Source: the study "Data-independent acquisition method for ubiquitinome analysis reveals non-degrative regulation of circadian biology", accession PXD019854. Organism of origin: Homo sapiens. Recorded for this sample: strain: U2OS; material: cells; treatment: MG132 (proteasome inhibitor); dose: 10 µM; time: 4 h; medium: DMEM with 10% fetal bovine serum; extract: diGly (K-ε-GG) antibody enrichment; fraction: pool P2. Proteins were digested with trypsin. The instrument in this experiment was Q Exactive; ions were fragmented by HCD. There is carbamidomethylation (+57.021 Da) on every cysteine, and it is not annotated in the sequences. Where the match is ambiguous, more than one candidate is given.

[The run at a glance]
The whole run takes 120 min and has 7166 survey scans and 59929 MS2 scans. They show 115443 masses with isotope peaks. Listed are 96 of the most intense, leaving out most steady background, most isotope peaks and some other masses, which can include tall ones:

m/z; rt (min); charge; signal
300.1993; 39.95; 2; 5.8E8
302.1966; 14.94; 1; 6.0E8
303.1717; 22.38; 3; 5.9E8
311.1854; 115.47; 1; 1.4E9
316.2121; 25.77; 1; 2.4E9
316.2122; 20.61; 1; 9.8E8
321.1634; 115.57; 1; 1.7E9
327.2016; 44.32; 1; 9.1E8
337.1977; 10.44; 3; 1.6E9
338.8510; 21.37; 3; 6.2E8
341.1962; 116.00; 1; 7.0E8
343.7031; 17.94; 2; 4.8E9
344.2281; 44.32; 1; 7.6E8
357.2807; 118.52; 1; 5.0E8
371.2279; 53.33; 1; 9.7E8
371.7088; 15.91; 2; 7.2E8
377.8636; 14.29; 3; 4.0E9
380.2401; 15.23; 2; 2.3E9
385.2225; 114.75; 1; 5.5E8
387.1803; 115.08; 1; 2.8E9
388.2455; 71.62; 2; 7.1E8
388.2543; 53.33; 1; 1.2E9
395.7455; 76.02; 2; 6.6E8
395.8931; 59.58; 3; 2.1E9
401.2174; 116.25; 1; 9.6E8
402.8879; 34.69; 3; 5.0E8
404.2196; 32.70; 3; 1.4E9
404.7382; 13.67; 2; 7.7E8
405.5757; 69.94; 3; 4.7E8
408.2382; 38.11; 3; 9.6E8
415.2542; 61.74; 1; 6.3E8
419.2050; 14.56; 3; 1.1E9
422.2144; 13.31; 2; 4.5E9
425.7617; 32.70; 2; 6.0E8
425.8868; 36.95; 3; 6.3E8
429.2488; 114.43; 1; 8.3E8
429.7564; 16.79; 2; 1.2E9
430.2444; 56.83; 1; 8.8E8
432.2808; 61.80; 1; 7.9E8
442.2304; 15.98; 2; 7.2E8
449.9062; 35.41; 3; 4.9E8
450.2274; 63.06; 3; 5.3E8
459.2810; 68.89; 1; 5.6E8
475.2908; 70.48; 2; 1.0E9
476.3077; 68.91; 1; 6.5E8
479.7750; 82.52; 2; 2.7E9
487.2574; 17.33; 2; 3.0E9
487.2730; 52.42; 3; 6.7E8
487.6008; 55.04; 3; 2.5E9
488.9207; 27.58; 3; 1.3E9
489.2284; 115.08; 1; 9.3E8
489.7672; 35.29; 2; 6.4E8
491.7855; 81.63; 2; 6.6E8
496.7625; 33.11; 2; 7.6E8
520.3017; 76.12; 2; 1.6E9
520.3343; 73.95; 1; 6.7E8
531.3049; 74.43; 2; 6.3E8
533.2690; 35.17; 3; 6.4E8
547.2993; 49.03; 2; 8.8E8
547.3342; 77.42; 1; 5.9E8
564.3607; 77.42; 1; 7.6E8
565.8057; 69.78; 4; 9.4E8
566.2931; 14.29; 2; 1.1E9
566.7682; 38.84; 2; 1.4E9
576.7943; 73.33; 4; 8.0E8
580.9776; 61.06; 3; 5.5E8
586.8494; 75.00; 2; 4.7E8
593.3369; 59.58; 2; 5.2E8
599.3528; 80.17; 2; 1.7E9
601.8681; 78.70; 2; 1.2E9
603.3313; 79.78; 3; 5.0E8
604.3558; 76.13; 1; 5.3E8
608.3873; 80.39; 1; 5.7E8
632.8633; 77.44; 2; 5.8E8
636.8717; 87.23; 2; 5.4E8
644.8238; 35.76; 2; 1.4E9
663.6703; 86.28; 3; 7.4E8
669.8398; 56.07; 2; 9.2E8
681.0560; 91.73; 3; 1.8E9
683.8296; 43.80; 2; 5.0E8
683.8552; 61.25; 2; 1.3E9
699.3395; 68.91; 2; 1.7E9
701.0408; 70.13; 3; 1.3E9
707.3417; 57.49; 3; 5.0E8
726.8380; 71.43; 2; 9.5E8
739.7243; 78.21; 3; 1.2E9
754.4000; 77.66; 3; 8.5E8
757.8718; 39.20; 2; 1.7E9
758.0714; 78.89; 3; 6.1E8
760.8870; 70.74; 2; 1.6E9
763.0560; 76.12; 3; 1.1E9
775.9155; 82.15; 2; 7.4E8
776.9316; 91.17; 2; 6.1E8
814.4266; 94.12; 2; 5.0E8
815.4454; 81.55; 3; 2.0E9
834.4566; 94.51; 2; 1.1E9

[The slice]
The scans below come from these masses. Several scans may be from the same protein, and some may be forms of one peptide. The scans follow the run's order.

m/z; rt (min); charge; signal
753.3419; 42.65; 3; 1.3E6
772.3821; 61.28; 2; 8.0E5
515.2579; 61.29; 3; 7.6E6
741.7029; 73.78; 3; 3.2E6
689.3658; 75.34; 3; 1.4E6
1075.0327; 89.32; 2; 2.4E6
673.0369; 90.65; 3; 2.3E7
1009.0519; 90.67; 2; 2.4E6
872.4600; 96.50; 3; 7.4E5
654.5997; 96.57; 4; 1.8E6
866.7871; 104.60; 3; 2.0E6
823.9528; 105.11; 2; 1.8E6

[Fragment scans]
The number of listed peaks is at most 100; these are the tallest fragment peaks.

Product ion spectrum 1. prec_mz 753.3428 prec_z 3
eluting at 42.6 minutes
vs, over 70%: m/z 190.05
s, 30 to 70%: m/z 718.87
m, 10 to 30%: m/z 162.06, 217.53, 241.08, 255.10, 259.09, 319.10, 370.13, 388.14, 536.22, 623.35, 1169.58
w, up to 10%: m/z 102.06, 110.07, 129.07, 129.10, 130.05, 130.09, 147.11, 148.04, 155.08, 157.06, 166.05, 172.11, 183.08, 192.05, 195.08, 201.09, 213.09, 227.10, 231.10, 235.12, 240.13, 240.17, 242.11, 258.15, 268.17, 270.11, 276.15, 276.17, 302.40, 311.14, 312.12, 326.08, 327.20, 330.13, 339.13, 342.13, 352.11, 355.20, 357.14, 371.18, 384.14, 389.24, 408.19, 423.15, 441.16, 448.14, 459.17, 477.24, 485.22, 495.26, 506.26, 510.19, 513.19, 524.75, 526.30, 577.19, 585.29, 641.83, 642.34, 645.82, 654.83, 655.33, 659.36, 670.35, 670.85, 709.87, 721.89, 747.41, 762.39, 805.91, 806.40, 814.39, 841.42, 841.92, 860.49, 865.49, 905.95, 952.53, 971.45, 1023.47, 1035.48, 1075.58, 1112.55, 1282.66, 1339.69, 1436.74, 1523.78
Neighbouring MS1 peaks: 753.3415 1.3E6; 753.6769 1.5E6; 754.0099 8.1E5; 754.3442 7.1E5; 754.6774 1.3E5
Leading candidate: (ac)-M(ox)EEEASSPGLGCSK(gg)PHLEK
Confidence in the match: 99%
Labelled peaks: y1 147.11, y2 276.15, y3 389.24, y4 526.30, y5 623.35, y6 865.49, y7 952.53, y8 1112.55, y9 1169.58, y9(2+) 585.29, y10 1282.66, y10(2+) 641.83, y11 1339.69, y11(2+) 670.35, y12 1436.74, y12(2+) 718.87, y13 1523.78, y13(2+) 762.39, y14(2+) 805.91, y15(2+) 841.42, y16(2+) 905.95, b1 190.05, b2 319.10, b3 448.14, b4 577.19, y1-H2O 129.10, y1-NH3 130.09, y2-H2O 258.15, y12-H2O(2+) 709.87, b2-CH4SO 255.10, b3-CH4SO 384.14, b4-CH4SO 513.19, a1 162.06, internal PG 155.08, internal EA-H2O 183.08, internal EA 201.09, internal EE-CO 231.10, internal PH 235.12, internal EE-H2O 241.08, internal SPG 242.11, internal EE 259.09, internal PGL 268.17, internal EEA-H2O 312.12, internal EEA 330.13, internal SPGL 355.20, internal EEE-H2O 370.13, internal EEE 388.14, internal EEEA 459.17, internal PHLE 477.24, internal PGLGC 485.22, immonium E 102.06, immonium H 110.07, y10(2+) M+1 642.34, y11(2+) M+1 670.85, y14(2+) M+1 806.40, y15(2+) M+1 841.92

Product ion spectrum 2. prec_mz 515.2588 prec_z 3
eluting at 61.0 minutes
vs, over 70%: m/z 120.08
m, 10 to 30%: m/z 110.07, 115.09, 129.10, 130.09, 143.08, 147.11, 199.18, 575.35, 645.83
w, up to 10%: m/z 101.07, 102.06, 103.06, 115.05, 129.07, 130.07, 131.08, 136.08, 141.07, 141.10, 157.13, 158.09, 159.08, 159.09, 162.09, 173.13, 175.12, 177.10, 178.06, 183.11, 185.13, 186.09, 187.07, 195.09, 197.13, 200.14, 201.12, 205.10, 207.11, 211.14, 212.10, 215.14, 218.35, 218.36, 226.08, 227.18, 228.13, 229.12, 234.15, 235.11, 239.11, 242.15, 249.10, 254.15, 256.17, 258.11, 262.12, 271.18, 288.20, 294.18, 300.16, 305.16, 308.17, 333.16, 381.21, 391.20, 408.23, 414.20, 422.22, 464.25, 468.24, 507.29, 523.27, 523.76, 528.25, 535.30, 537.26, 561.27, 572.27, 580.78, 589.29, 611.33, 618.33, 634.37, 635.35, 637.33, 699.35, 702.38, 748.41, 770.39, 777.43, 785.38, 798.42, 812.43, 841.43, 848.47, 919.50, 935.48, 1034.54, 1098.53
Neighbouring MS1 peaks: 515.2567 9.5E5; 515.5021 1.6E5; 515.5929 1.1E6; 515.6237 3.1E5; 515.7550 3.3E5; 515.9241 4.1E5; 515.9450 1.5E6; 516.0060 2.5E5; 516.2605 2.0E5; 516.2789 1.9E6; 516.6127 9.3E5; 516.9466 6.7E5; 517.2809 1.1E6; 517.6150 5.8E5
Leading candidate: FGGALDAAAK(gg)M(ox)FSK
Confidence in the match: 99%
Labelled peaks: y1 147.11, y2 234.15, y3 381.21, y4 528.25, y5 770.39, y6 841.43, y9 1098.53, b2 205.10, b3 262.12, b4 333.16, b6 561.27, y1-H2O 129.10, y1-NH3 130.09, y4-CH4SO 464.25, y6-CH4SO 777.43, y7-CH4SO 848.47, y8-CH4SO 919.50, y9-CH4SO 1034.54, a2 177.10, a4 305.16, internal GGA 186.09, internal GAL 242.15, internal DAA 258.11, internal ALD 300.16, immonium F 120.08
Probable co-eluting peptide: AALLNQHYQVNFK/3 at m/z 515.94, with b2 143.08, b3 256.17, y2 294.18, y3 408.23, y4 507.29, y5 635.35, b7 748.41, y6 798.42, y7 935.48

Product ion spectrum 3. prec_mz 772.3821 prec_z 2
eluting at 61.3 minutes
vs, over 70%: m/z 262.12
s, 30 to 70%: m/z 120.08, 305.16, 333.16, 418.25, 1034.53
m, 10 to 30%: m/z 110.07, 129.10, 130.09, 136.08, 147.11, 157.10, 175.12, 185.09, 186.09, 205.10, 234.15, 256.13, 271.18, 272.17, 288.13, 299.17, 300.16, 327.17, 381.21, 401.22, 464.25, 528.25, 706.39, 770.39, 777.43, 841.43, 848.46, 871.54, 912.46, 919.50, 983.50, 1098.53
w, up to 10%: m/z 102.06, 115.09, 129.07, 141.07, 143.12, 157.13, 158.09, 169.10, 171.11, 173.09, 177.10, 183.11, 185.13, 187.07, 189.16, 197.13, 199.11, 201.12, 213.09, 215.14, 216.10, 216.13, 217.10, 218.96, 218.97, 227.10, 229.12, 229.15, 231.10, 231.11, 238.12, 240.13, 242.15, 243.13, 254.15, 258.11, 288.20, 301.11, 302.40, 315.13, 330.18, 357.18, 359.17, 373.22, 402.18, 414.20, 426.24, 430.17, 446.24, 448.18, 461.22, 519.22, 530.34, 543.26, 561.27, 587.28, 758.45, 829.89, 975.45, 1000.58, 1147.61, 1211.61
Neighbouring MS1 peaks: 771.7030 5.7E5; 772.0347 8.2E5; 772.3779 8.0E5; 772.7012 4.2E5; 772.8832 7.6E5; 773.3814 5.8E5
The same neutral mass as scan 2, at another charge and at about the same time. Recurring here: scan 2's b6, y1, y2, y3, y4, y5, y6 and y9.
Leading candidate: FGGALDAAAK(gg)M(ox)FSK
Confidence in the match: 99%
Labelled peaks: y1 147.11, y2 234.15, y3 381.21, y4 528.25, y5 770.39, y6 841.43, y7 912.46, y8 983.50, y9 1098.53, y10 1211.61, b2 205.10, b3 262.12, b4 333.16, b5 446.24, b6 561.27, y1-H2O 129.10, y1-NH3 130.09, y2-H2O 216.13, y4-CH4SO 464.25, y5-CH4SO 706.39, y6-CH4SO 777.43, y7-CH4SO 848.46, y8-CH4SO 919.50, y9-CH4SO 1034.53, y10-CH4SO 1147.61, b6-H2O 543.26, a2 177.10, a4 305.16, a5 418.25, internal GGA 186.09, internal GAL 242.15, internal DAA 258.11, internal GGAL 299.17, internal ALD 300.16, internal GALD 357.18, internal AK(gg)M(ox) 461.22, immonium F 120.08

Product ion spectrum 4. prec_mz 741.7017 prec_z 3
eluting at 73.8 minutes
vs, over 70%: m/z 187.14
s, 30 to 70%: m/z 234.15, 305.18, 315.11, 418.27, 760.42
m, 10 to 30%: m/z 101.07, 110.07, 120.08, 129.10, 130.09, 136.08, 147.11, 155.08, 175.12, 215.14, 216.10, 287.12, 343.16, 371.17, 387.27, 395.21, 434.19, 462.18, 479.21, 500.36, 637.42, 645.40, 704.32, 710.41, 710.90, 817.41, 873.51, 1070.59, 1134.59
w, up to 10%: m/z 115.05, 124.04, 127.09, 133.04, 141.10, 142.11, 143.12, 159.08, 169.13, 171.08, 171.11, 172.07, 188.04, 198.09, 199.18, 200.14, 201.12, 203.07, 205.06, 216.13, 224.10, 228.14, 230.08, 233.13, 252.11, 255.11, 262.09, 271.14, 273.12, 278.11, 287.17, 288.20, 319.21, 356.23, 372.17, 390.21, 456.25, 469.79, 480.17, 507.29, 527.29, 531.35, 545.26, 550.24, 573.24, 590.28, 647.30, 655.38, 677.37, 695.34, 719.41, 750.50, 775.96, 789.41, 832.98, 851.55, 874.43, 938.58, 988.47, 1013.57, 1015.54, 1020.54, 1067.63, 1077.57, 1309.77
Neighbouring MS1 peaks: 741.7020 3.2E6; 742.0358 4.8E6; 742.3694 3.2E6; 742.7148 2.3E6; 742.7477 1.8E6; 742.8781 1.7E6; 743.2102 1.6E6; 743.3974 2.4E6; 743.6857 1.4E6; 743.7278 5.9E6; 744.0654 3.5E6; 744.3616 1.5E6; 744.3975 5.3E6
Leading candidate: PGCFK(gg)IGNTGGM(ox)LDNILASK
Confidence in the match: 99%
Labelled peaks: y1 147.11, y2 234.15, y3 305.18, y4 418.27, y5 531.35, y6 645.40, y7 760.42, y8 873.51, y9 1020.54, y10 1077.57, y11 1134.59, b2 155.08, b3 315.11, b4 462.18, b5 704.32, b6 817.41, b7 874.43, b8 988.47, b9(2+) 545.26, y1-H2O 129.10, y1-NH3 130.09, y2-H2O 216.13, y3-H2O 287.17, y4-NH3(2+) 201.12, y10-CH4SO 1013.57, y11-CH4SO 1070.59, y14-NH3(2+) 695.34, a2 127.09, a3 287.12, a4 434.19, a6 789.41, internal GG 115.05, internal IG-CO 143.12, internal TG 159.08, internal IG 171.11, internal GN 172.07, internal NT-H2O 198.09, internal NI-CO 200.14, internal GM(ox) 205.06, internal NT 216.10, internal NI 228.14, internal DN 230.08, internal GNT-H2O 255.11, internal GGM(ox) 262.09, internal GNT 273.12, internal LDN 343.16, internal K(gg)I 356.23, internal FK(gg) 390.21, internal LDNI 456.25, internal CFK(gg) 550.24, immonium F 120.08, immonium C(cam) 133.04

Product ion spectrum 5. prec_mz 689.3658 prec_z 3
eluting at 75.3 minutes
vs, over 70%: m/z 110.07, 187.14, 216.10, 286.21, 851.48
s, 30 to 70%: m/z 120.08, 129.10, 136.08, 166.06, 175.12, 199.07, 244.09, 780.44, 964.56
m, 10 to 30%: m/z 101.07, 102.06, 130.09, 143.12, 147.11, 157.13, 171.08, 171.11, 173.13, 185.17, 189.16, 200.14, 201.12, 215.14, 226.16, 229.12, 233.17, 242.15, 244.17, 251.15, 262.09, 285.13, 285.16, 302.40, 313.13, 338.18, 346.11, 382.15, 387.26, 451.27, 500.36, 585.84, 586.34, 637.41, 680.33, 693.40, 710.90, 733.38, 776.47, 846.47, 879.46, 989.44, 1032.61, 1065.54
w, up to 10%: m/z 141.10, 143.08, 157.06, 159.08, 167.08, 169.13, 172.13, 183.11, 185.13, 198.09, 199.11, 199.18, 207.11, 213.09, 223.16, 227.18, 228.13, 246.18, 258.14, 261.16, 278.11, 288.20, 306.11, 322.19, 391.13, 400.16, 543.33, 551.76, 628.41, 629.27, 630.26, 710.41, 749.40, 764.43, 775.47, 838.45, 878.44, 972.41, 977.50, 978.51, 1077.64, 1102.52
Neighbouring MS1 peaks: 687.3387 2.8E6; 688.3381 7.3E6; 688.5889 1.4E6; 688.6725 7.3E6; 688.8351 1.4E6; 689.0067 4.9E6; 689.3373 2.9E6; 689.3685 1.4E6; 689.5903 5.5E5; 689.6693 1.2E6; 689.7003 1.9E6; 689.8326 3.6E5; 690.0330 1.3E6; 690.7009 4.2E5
Leading candidate: IGNTGGM(ox)LDNILASK(gg)LYR
Confidence in the match: 99%
Labelled peaks: y1 175.12, y2 338.18, y3 451.27, y4 693.40, y5 780.44, y6 851.48, y7 964.56, y8 1077.64, y11(2+) 710.41, b2 171.11, b3 285.16, b10 989.44, b11 1102.52, b7-H2O 629.27, b7-NH3 630.26, b10-NH3 972.41, a2 143.12, internal TGG-H2O 198.09, internal TGG 216.10, internal GGM(ox) 262.09, immonium Y 136.08

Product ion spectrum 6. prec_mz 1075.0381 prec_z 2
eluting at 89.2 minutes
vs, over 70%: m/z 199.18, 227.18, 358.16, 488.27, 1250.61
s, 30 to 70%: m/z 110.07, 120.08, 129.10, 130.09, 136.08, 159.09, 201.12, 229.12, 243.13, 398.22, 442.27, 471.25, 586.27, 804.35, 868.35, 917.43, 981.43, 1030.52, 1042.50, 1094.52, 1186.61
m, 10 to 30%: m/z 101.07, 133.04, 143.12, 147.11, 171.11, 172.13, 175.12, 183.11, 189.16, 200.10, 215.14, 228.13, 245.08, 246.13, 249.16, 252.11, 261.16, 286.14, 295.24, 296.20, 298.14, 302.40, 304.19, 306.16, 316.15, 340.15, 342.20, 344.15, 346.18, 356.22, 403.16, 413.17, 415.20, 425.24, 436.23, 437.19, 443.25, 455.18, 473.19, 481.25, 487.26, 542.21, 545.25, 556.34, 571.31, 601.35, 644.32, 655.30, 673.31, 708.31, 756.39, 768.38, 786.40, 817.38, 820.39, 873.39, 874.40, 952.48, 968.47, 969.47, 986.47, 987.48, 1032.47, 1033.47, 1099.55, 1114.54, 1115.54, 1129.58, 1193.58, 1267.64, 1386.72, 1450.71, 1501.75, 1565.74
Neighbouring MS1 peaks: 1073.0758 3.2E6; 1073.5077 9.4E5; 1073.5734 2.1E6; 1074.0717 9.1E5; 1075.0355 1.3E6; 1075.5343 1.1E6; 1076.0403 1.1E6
Leading candidate: ILEDLDSLGVLICYM(ox)HNK
Confidence in the match: 99%
Labelled peaks: y1 147.11, y2 261.16, y3 398.22, y4 545.25, y5 708.31, y6 868.35, y7 981.43, y8 1094.52, y9 1193.58, y10 1250.61, y12 1450.71, y13 1565.74, b2 227.18, b3 356.22, b4 471.25, y1-H2O 129.10, y1-NH3 130.09, y4-CH4SO 481.25, y5-CH4SO 644.32, y6-CH4SO 804.35, y7-CH4SO 917.43, y8-CH4SO 1030.52, y9-CH4SO 1129.58, y10-CH4SO 1186.61, y12-CH4SO 1386.72, y13-CH4SO 1501.75, b7-H2O 768.38, a2 199.18, internal LDS-H2O 298.14, internal LDS 316.15, internal LED-H2O 340.15, internal DLD 344.15, internal LED 358.16, internal ICY 437.19, internal EDLD 473.19, immonium H 110.07, immonium C(cam) 133.04, immonium Y 136.08

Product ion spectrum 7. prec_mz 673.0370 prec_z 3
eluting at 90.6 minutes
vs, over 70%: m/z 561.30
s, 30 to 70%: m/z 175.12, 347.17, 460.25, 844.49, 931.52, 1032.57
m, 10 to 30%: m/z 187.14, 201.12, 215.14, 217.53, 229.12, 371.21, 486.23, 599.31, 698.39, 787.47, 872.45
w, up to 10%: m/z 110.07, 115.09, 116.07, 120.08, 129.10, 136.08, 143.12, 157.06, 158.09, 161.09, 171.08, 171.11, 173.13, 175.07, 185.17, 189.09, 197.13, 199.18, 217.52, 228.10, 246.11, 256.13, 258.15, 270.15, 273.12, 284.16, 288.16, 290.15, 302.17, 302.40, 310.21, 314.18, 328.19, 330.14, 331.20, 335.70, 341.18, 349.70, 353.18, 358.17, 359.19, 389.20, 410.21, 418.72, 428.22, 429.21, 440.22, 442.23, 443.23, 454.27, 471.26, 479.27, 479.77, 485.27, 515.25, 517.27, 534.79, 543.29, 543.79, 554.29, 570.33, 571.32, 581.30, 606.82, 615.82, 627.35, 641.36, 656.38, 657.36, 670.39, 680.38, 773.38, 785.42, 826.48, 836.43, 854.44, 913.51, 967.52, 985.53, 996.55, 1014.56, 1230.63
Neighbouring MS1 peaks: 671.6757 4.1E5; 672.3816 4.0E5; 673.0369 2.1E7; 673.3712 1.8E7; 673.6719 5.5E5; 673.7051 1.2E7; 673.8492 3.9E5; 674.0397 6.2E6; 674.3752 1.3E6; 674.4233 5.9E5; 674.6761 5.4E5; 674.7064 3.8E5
Leading candidate: AGK(gg)DLVSSLTSGLLTIGDR
Confidence in the match: 99%
Labelled peaks: y1 175.12, y2 290.15, y3 347.17, y4 460.25, y5 561.30, y7 787.47, y8 844.49, y9 931.52, y10 1032.57, b3 371.21, b4 486.23, b5 599.31, b6 698.39, b6(2+) 349.70, b7 785.42, b8 872.45, b9 985.53, b10(2+) 543.79, b12 1230.63, b12(2+) 615.82, y1-NH3 158.09, y2-NH3 273.12, y3-NH3 330.14, y4-NH3 443.23, y5-H2O 543.29, y6-H2O 656.38, y6-NH3 657.36, y8-H2O 826.48, y9-H2O 913.51, y10-H2O 1014.56, b5-H2O 581.30, b6-H2O 680.38, b6-NH3(2+) 341.18, b8-H2O 854.44, b9-H2O 967.52, b10-H2O(2+) 534.79, b12-H2O(2+) 606.82, a5 571.32, a6 670.39, internal GL-CO 143.12, internal SS-H2O 157.06, internal TS-CO 161.09, internal TS-H2O 171.08, internal GL 171.11, internal SL-CO 173.13, internal SS 175.07, internal LT-CO 187.14, internal TS 189.09, internal LT-H2O 197.13, internal SL 201.12, internal LT 215.14, internal TSG-H2O 228.10, internal DL 229.12, internal TSG 246.11, internal SGL 258.15, internal SSL-H2O 270.15, internal SLT-H2O 284.16, internal SSL 288.16, internal SLT 302.17, internal DLV 328.19, internal K(gg)D 358.17, internal LTSG 359.19, internal SSLT 389.20, internal K(gg)DL 471.26, internal K(gg)DLV 570.33

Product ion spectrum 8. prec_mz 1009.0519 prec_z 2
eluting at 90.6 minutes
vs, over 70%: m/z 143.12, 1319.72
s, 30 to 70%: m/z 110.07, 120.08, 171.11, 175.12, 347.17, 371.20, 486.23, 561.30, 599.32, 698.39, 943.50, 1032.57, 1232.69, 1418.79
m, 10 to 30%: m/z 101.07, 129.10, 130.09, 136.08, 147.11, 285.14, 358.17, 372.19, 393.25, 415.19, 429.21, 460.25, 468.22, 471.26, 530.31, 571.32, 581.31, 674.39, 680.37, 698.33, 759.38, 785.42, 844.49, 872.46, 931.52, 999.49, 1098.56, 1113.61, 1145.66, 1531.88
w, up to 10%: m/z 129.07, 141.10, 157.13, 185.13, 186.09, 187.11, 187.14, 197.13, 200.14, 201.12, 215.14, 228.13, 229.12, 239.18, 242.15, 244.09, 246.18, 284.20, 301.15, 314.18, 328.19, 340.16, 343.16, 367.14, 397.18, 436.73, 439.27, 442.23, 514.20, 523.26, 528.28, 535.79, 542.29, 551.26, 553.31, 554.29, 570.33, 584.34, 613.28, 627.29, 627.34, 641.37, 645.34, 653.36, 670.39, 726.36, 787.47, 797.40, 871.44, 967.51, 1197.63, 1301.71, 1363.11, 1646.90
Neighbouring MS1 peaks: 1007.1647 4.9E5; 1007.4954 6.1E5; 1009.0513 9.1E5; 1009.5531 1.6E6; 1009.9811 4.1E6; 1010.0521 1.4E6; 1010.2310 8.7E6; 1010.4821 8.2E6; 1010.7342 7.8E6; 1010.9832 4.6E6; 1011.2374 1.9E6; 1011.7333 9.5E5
Same neutral mass as scan 7, in a different charge state and at about the same time. The peaks in common include that scan's y1, y3, y4, y5, y7, y8, y9 and y10.
Leading candidate: AGK(gg)DLVSSLTSGLLTIGDR
Confidence in the match: 99%
Labelled peaks: y1 175.12, y3 347.17, y4 460.25, y5 561.30, y6 674.39, y7 787.47, y8 844.49, y9 931.52, y10 1032.57, y11 1145.66, y12 1232.69, y13 1319.72, y14 1418.79, y15 1531.88, y16 1646.90, b2 129.07, b3 371.20, b4 486.23, b5 599.32, b6 698.39, b7 785.42, y13-H2O 1301.71, b4-H2O 468.22, b5-H2O 581.31, b6-H2O 680.37, a2 101.07, a5 571.32, a6 670.39, internal GL-CO 143.12, internal GL 171.11, internal VS 187.11, internal LT-CO 187.14, internal LT-H2O 197.13, internal SL 201.12, internal LT 215.14, internal DL 229.12, internal GLL 284.20, internal DLV 328.19, internal K(gg)D 358.17, internal GK(gg)D 415.19, internal K(gg)DL 471.26, internal GK(gg)DL 528.28, internal K(gg)DLV 570.33

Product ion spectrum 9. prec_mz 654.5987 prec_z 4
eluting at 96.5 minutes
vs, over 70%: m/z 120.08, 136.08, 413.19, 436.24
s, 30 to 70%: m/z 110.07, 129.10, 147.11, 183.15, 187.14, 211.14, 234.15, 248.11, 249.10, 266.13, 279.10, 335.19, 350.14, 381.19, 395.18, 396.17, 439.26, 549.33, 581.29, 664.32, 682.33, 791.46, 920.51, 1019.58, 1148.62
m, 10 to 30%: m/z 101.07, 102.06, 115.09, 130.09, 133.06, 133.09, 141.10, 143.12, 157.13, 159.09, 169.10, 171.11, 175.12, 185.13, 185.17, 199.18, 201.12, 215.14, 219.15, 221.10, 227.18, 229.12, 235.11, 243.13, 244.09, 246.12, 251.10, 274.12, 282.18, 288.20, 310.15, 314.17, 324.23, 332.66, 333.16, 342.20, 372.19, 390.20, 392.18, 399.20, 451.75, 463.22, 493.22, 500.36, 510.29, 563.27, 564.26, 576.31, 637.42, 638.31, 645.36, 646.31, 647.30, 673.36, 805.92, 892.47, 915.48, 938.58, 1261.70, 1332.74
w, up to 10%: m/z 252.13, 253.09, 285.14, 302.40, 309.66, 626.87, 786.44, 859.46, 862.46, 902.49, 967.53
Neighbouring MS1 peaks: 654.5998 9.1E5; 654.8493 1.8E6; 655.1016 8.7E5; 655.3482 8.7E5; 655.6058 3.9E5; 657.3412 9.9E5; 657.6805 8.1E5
Leading candidate: QHFPATPLLDYALEVEK(gg)ITTSK
Confidence in the match: 99%
Labelled peaks: y1 147.11, y2 234.15, y3 335.19, y4 436.24, y5 549.33, y6 791.46, y7 920.51, y8 1019.58, y8(2+) 510.29, y9 1148.62, y10 1261.70, y11 1332.74, y13(2+) 805.92, y14(2+) 862.46, y16(2+) 967.53, y16(3+) 645.36, b2 266.13, b3 413.19, b5 581.29, b6 682.33, b7(2+) 390.20, b8 892.47, y1-H2O 129.10, y1-NH3 130.09, y7-H2O 902.49, y7-H2O(2+) 451.75, b2-H2O 248.11, b2-NH3 249.10, b3-H2O 395.18, b3-NH3 396.17, b4-NH3 493.22, b5-H2O 563.27, b5-NH3 564.26, b6-H2O 664.32, b6-H2O(2+) 332.66, b6-NH3(2+) 333.16, b7-H2O(2+) 381.19, a1 101.07, internal PA-CO 141.10, internal AL-CO 157.13, internal PA 169.10, internal PL-CO 183.15, internal AL 185.13, internal IT-CO 187.14, internal LL-CO 199.18, internal LD-CO 201.12, internal PL 211.14, internal IT 215.14, internal LL 227.18, internal LD 229.12, internal YA 235.11, internal LE 243.13, internal DY-CO 251.10, internal DY 279.10, internal HF 285.14, internal ALE 314.17, internal PLL 324.23, internal LLD 342.20, internal DYA 350.14, internal EK(gg) 372.19, internal LDY 392.18, internal PLLD 439.26, internal LDYA 463.22, internal PLLDYA 673.36, immonium E 102.06, immonium H 110.07, immonium F 120.08, immonium Y 136.08

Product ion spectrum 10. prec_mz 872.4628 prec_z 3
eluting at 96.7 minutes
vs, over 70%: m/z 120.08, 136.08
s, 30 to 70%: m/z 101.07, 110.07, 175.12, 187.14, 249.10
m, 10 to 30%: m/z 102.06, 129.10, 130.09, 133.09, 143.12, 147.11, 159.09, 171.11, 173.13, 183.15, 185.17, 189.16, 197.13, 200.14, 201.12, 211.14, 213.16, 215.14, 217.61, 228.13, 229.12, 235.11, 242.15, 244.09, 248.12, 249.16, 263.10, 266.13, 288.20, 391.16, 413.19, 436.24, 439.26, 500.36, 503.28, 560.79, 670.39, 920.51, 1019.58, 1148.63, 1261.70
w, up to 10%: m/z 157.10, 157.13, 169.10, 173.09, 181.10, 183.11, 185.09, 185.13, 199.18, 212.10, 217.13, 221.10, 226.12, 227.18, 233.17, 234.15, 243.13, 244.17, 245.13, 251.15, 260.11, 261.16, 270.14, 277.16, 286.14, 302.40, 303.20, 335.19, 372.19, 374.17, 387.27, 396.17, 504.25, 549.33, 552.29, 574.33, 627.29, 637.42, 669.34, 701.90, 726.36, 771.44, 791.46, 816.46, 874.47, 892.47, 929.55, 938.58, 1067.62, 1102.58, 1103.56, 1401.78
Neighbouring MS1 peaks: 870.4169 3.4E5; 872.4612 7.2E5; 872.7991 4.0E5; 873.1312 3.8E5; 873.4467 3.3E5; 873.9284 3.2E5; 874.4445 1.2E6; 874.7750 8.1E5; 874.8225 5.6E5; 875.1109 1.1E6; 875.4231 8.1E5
The same neutral mass as scan 9, at another charge and at about the same time. The peaks in common include scan 9's y3, y4, y5, y6, y7, y8, y9 and y10.
Leading candidate: QHFPATPLLDYALEVEK(gg)ITTSK
Confidence in the match: 99%
Labelled peaks: y1 147.11, y2 234.15, y3 335.19, y4 436.24, y5 549.33, y6 791.46, y7 920.51, y8 1019.58, y9 1148.63, y10 1261.70, b2 266.13, b3 413.19, b8 892.47, b9(2+) 503.28, b10(2+) 560.79, y1-H2O 129.10, y1-NH3 130.09, b2-H2O 248.12, b2-NH3 249.10, b3-NH3 396.17, b10-H2O 1102.58, b10-NH3 1103.56, a1 101.07, internal AL-CO 157.13, internal PA 169.10, internal AT 173.09, internal PL-CO 183.15, internal AL 185.13, internal IT-CO 187.14, internal IT-H2O 197.13, internal LL-CO 199.18, internal LD-CO 201.12, internal PL 211.14, internal IT 215.14, internal FP-CO 217.13, internal LL 227.18, internal LD 229.12, internal YA 235.11, internal LE 243.13, internal FP 245.13, internal PAT 270.14, internal EK(gg) 372.19, internal PLLD 439.26, immonium E 102.06, immonium H 110.07, immonium F 120.08, immonium Y 136.08

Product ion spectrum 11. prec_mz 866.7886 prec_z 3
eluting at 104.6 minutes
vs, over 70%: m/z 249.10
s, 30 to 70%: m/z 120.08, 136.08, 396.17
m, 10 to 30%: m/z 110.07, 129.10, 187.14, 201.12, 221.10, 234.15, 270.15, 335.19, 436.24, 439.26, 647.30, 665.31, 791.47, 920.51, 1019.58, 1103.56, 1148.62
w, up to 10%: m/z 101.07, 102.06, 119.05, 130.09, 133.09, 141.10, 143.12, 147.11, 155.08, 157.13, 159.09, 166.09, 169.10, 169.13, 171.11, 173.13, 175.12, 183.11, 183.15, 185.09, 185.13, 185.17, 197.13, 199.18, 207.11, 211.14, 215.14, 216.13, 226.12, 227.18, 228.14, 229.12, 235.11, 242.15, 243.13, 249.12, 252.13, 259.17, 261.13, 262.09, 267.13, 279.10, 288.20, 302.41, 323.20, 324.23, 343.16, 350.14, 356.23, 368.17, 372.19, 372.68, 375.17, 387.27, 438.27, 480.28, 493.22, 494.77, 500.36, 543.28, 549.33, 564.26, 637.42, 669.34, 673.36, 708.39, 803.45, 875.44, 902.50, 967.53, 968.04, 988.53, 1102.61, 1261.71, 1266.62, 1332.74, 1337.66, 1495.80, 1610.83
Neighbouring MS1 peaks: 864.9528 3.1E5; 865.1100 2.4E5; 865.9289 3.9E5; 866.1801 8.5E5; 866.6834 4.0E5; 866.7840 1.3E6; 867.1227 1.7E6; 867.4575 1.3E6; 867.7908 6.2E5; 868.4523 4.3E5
Compared with scan 9, this peptide measures about 17.02 Da lighter. Shared peaks include scan 9's y5, y6, y7, y8, y9, y10, y11 and y16(2+). Shifted by that mass: scan 9's b2 to 249.10, b3 to 396.17, b5 to 564.26, b6 to 665.31, b8 to 875.44.
Leading candidate: (pyro)-QHFPATPLLDYALEVEK(gg)ITTSK
Confidence in the match: 99%
Labelled peaks: y1 147.11, y2 234.15, y3 335.19, y4 436.24, y5 549.33, y6 791.47, y7 920.51, y8 1019.58, y9 1148.62, y10 1261.71, y11 1332.74, y12 1495.80, y13 1610.83, y16(2+) 967.53, b2 249.10, b3 396.17, b4 493.22, b5 564.26, b6 665.31, b8 875.44, b9 988.53, b9(2+) 494.77, b10 1103.56, b11 1266.62, b12 1337.66, b12(2+) 669.34, y1-H2O 129.10, y1-NH3 130.09, y2-H2O 216.13, y7-H2O 902.50, b6-H2O 647.30, b7-H2O(2+) 372.68, b10-H2O(2+) 543.28, a2 221.10, a3 368.17, internal PA-CO 141.10, internal AL-CO 157.13, internal PA 169.10, internal PL-CO 183.15, internal AL 185.13, internal IT-CO 187.14, internal IT-H2O 197.13, internal LL-CO 199.18, internal LD-CO 201.12, internal YA-CO 207.11, internal PL 211.14, internal IT 215.14, internal LL 227.18, internal LD 229.12, internal YA 235.11, internal LE 243.13, internal PAT-H2O 252.13, internal PAT 270.15, internal DY 279.10, internal PLL 324.23, internal DYA 350.14, internal K(gg)I 356.23, internal EK(gg) 372.19, internal PLLD 439.26, internal PATPL 480.28, internal PLLDYA 673.36, immonium Q 101.07, immonium E 102.06, immonium H 110.07, immonium F 120.08, immonium Y 136.08, y16(2+) M+1 968.04

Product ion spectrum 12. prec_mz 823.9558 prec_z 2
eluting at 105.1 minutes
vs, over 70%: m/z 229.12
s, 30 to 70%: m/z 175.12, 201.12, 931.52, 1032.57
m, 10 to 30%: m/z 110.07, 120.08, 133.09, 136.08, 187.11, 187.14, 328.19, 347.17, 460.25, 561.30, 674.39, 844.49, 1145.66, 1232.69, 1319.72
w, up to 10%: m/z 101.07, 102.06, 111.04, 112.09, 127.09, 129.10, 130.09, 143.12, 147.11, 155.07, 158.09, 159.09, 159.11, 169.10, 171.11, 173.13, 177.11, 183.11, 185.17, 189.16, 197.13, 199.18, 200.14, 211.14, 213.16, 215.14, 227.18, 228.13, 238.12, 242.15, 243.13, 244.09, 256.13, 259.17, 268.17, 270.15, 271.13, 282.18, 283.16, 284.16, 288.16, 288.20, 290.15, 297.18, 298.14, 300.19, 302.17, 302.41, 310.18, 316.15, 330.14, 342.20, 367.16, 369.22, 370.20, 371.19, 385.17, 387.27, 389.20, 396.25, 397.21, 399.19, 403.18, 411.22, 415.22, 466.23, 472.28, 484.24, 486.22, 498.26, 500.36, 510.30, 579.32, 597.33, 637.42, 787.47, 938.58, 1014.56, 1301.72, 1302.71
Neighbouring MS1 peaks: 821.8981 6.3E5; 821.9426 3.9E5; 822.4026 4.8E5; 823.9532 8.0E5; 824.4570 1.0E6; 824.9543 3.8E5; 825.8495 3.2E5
Compared with scan 7, this peptide measures about 370.19 Da lighter. The peaks in common include scan 7's y2, y3, y4, y5, y7, y8, y9 and y10. Shifted by that mass: that scan's b5 to 229.12 (b2 here), b6 to 328.19 (b3 here), b7 to 415.22 (b4 here).
Leading candidate: DLVSSLTSGLLTIGDR
Confidence in the match: 99%
Labelled peaks: y1 175.12, y2 290.15, y3 347.17, y4 460.25, y5 561.30, y6 674.39, y7 787.47, y8 844.49, y9 931.52, y10 1032.57, y11 1145.66, y12 1232.69, y13 1319.72, b2 229.12, b3 328.19, b4 415.22, y1-NH3 158.09, y3-NH3 330.14, y10-H2O 1014.56, y13-H2O 1301.72, b3-H2O 310.18, b4-H2O 397.21, b5-H2O 484.24, b6-H2O 597.33, a2 201.12, a3 300.19, internal GL-CO 143.12, internal VS-CO 159.11, internal VS-H2O 169.10, internal GL 171.11, internal LV-CO 185.17, internal VS 187.11, internal LT-CO 187.14, internal LT-H2O 197.13, internal LL-CO 199.18, internal LV 213.16, internal LT 215.14, internal LL 227.18, internal SSL-H2O 270.15, internal SLT-H2O 284.16, internal SSL 288.16, internal SLT 302.17, internal SSLT 389.20, immonium R-NH3 112.09, y13-H2O M+1 1302.71

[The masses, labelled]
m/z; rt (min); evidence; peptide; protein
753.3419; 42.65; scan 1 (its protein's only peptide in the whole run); (ac)-M(ox)EEEASSPGLGCSK(gg)PHLEK; TPGS2 (rests on one peptide)
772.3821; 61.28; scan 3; FGGALDAAAK(gg)M(ox)FSK; ACLY
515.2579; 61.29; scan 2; FGGALDAAAK(gg)M(ox)FSK; ACLY
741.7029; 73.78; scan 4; PGCFK(gg)IGNTGGM(ox)LDNILASK; ACLY
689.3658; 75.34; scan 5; IGNTGGM(ox)LDNILASK(gg)LYR; ACLY
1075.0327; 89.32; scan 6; ILEDLDSLGVLICYM(ox)HNK; ACOT9
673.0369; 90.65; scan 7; AGK(gg)DLVSSLTSGLLTIGDR; ACLY
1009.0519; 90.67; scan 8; AGK(gg)DLVSSLTSGLLTIGDR; ACLY
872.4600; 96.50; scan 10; QHFPATPLLDYALEVEK(gg)ITTSK; ACLY
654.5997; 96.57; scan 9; QHFPATPLLDYALEVEK(gg)ITTSK; ACLY
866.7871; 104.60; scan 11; (pyro)-QHFPATPLLDYALEVEK(gg)ITTSK; ACLY
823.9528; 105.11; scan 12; DLVSSLTSGLLTIGDR; ACLY

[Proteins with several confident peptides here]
- Scans 2, 3, 4, 5, 7, 8, 9, 10, 11 and 12: 6 peptides of ATP-citrate synthase (ACLY, P53396). These scans cover residues 631-653, 916-948 and 996-1017 of its 1101 residues.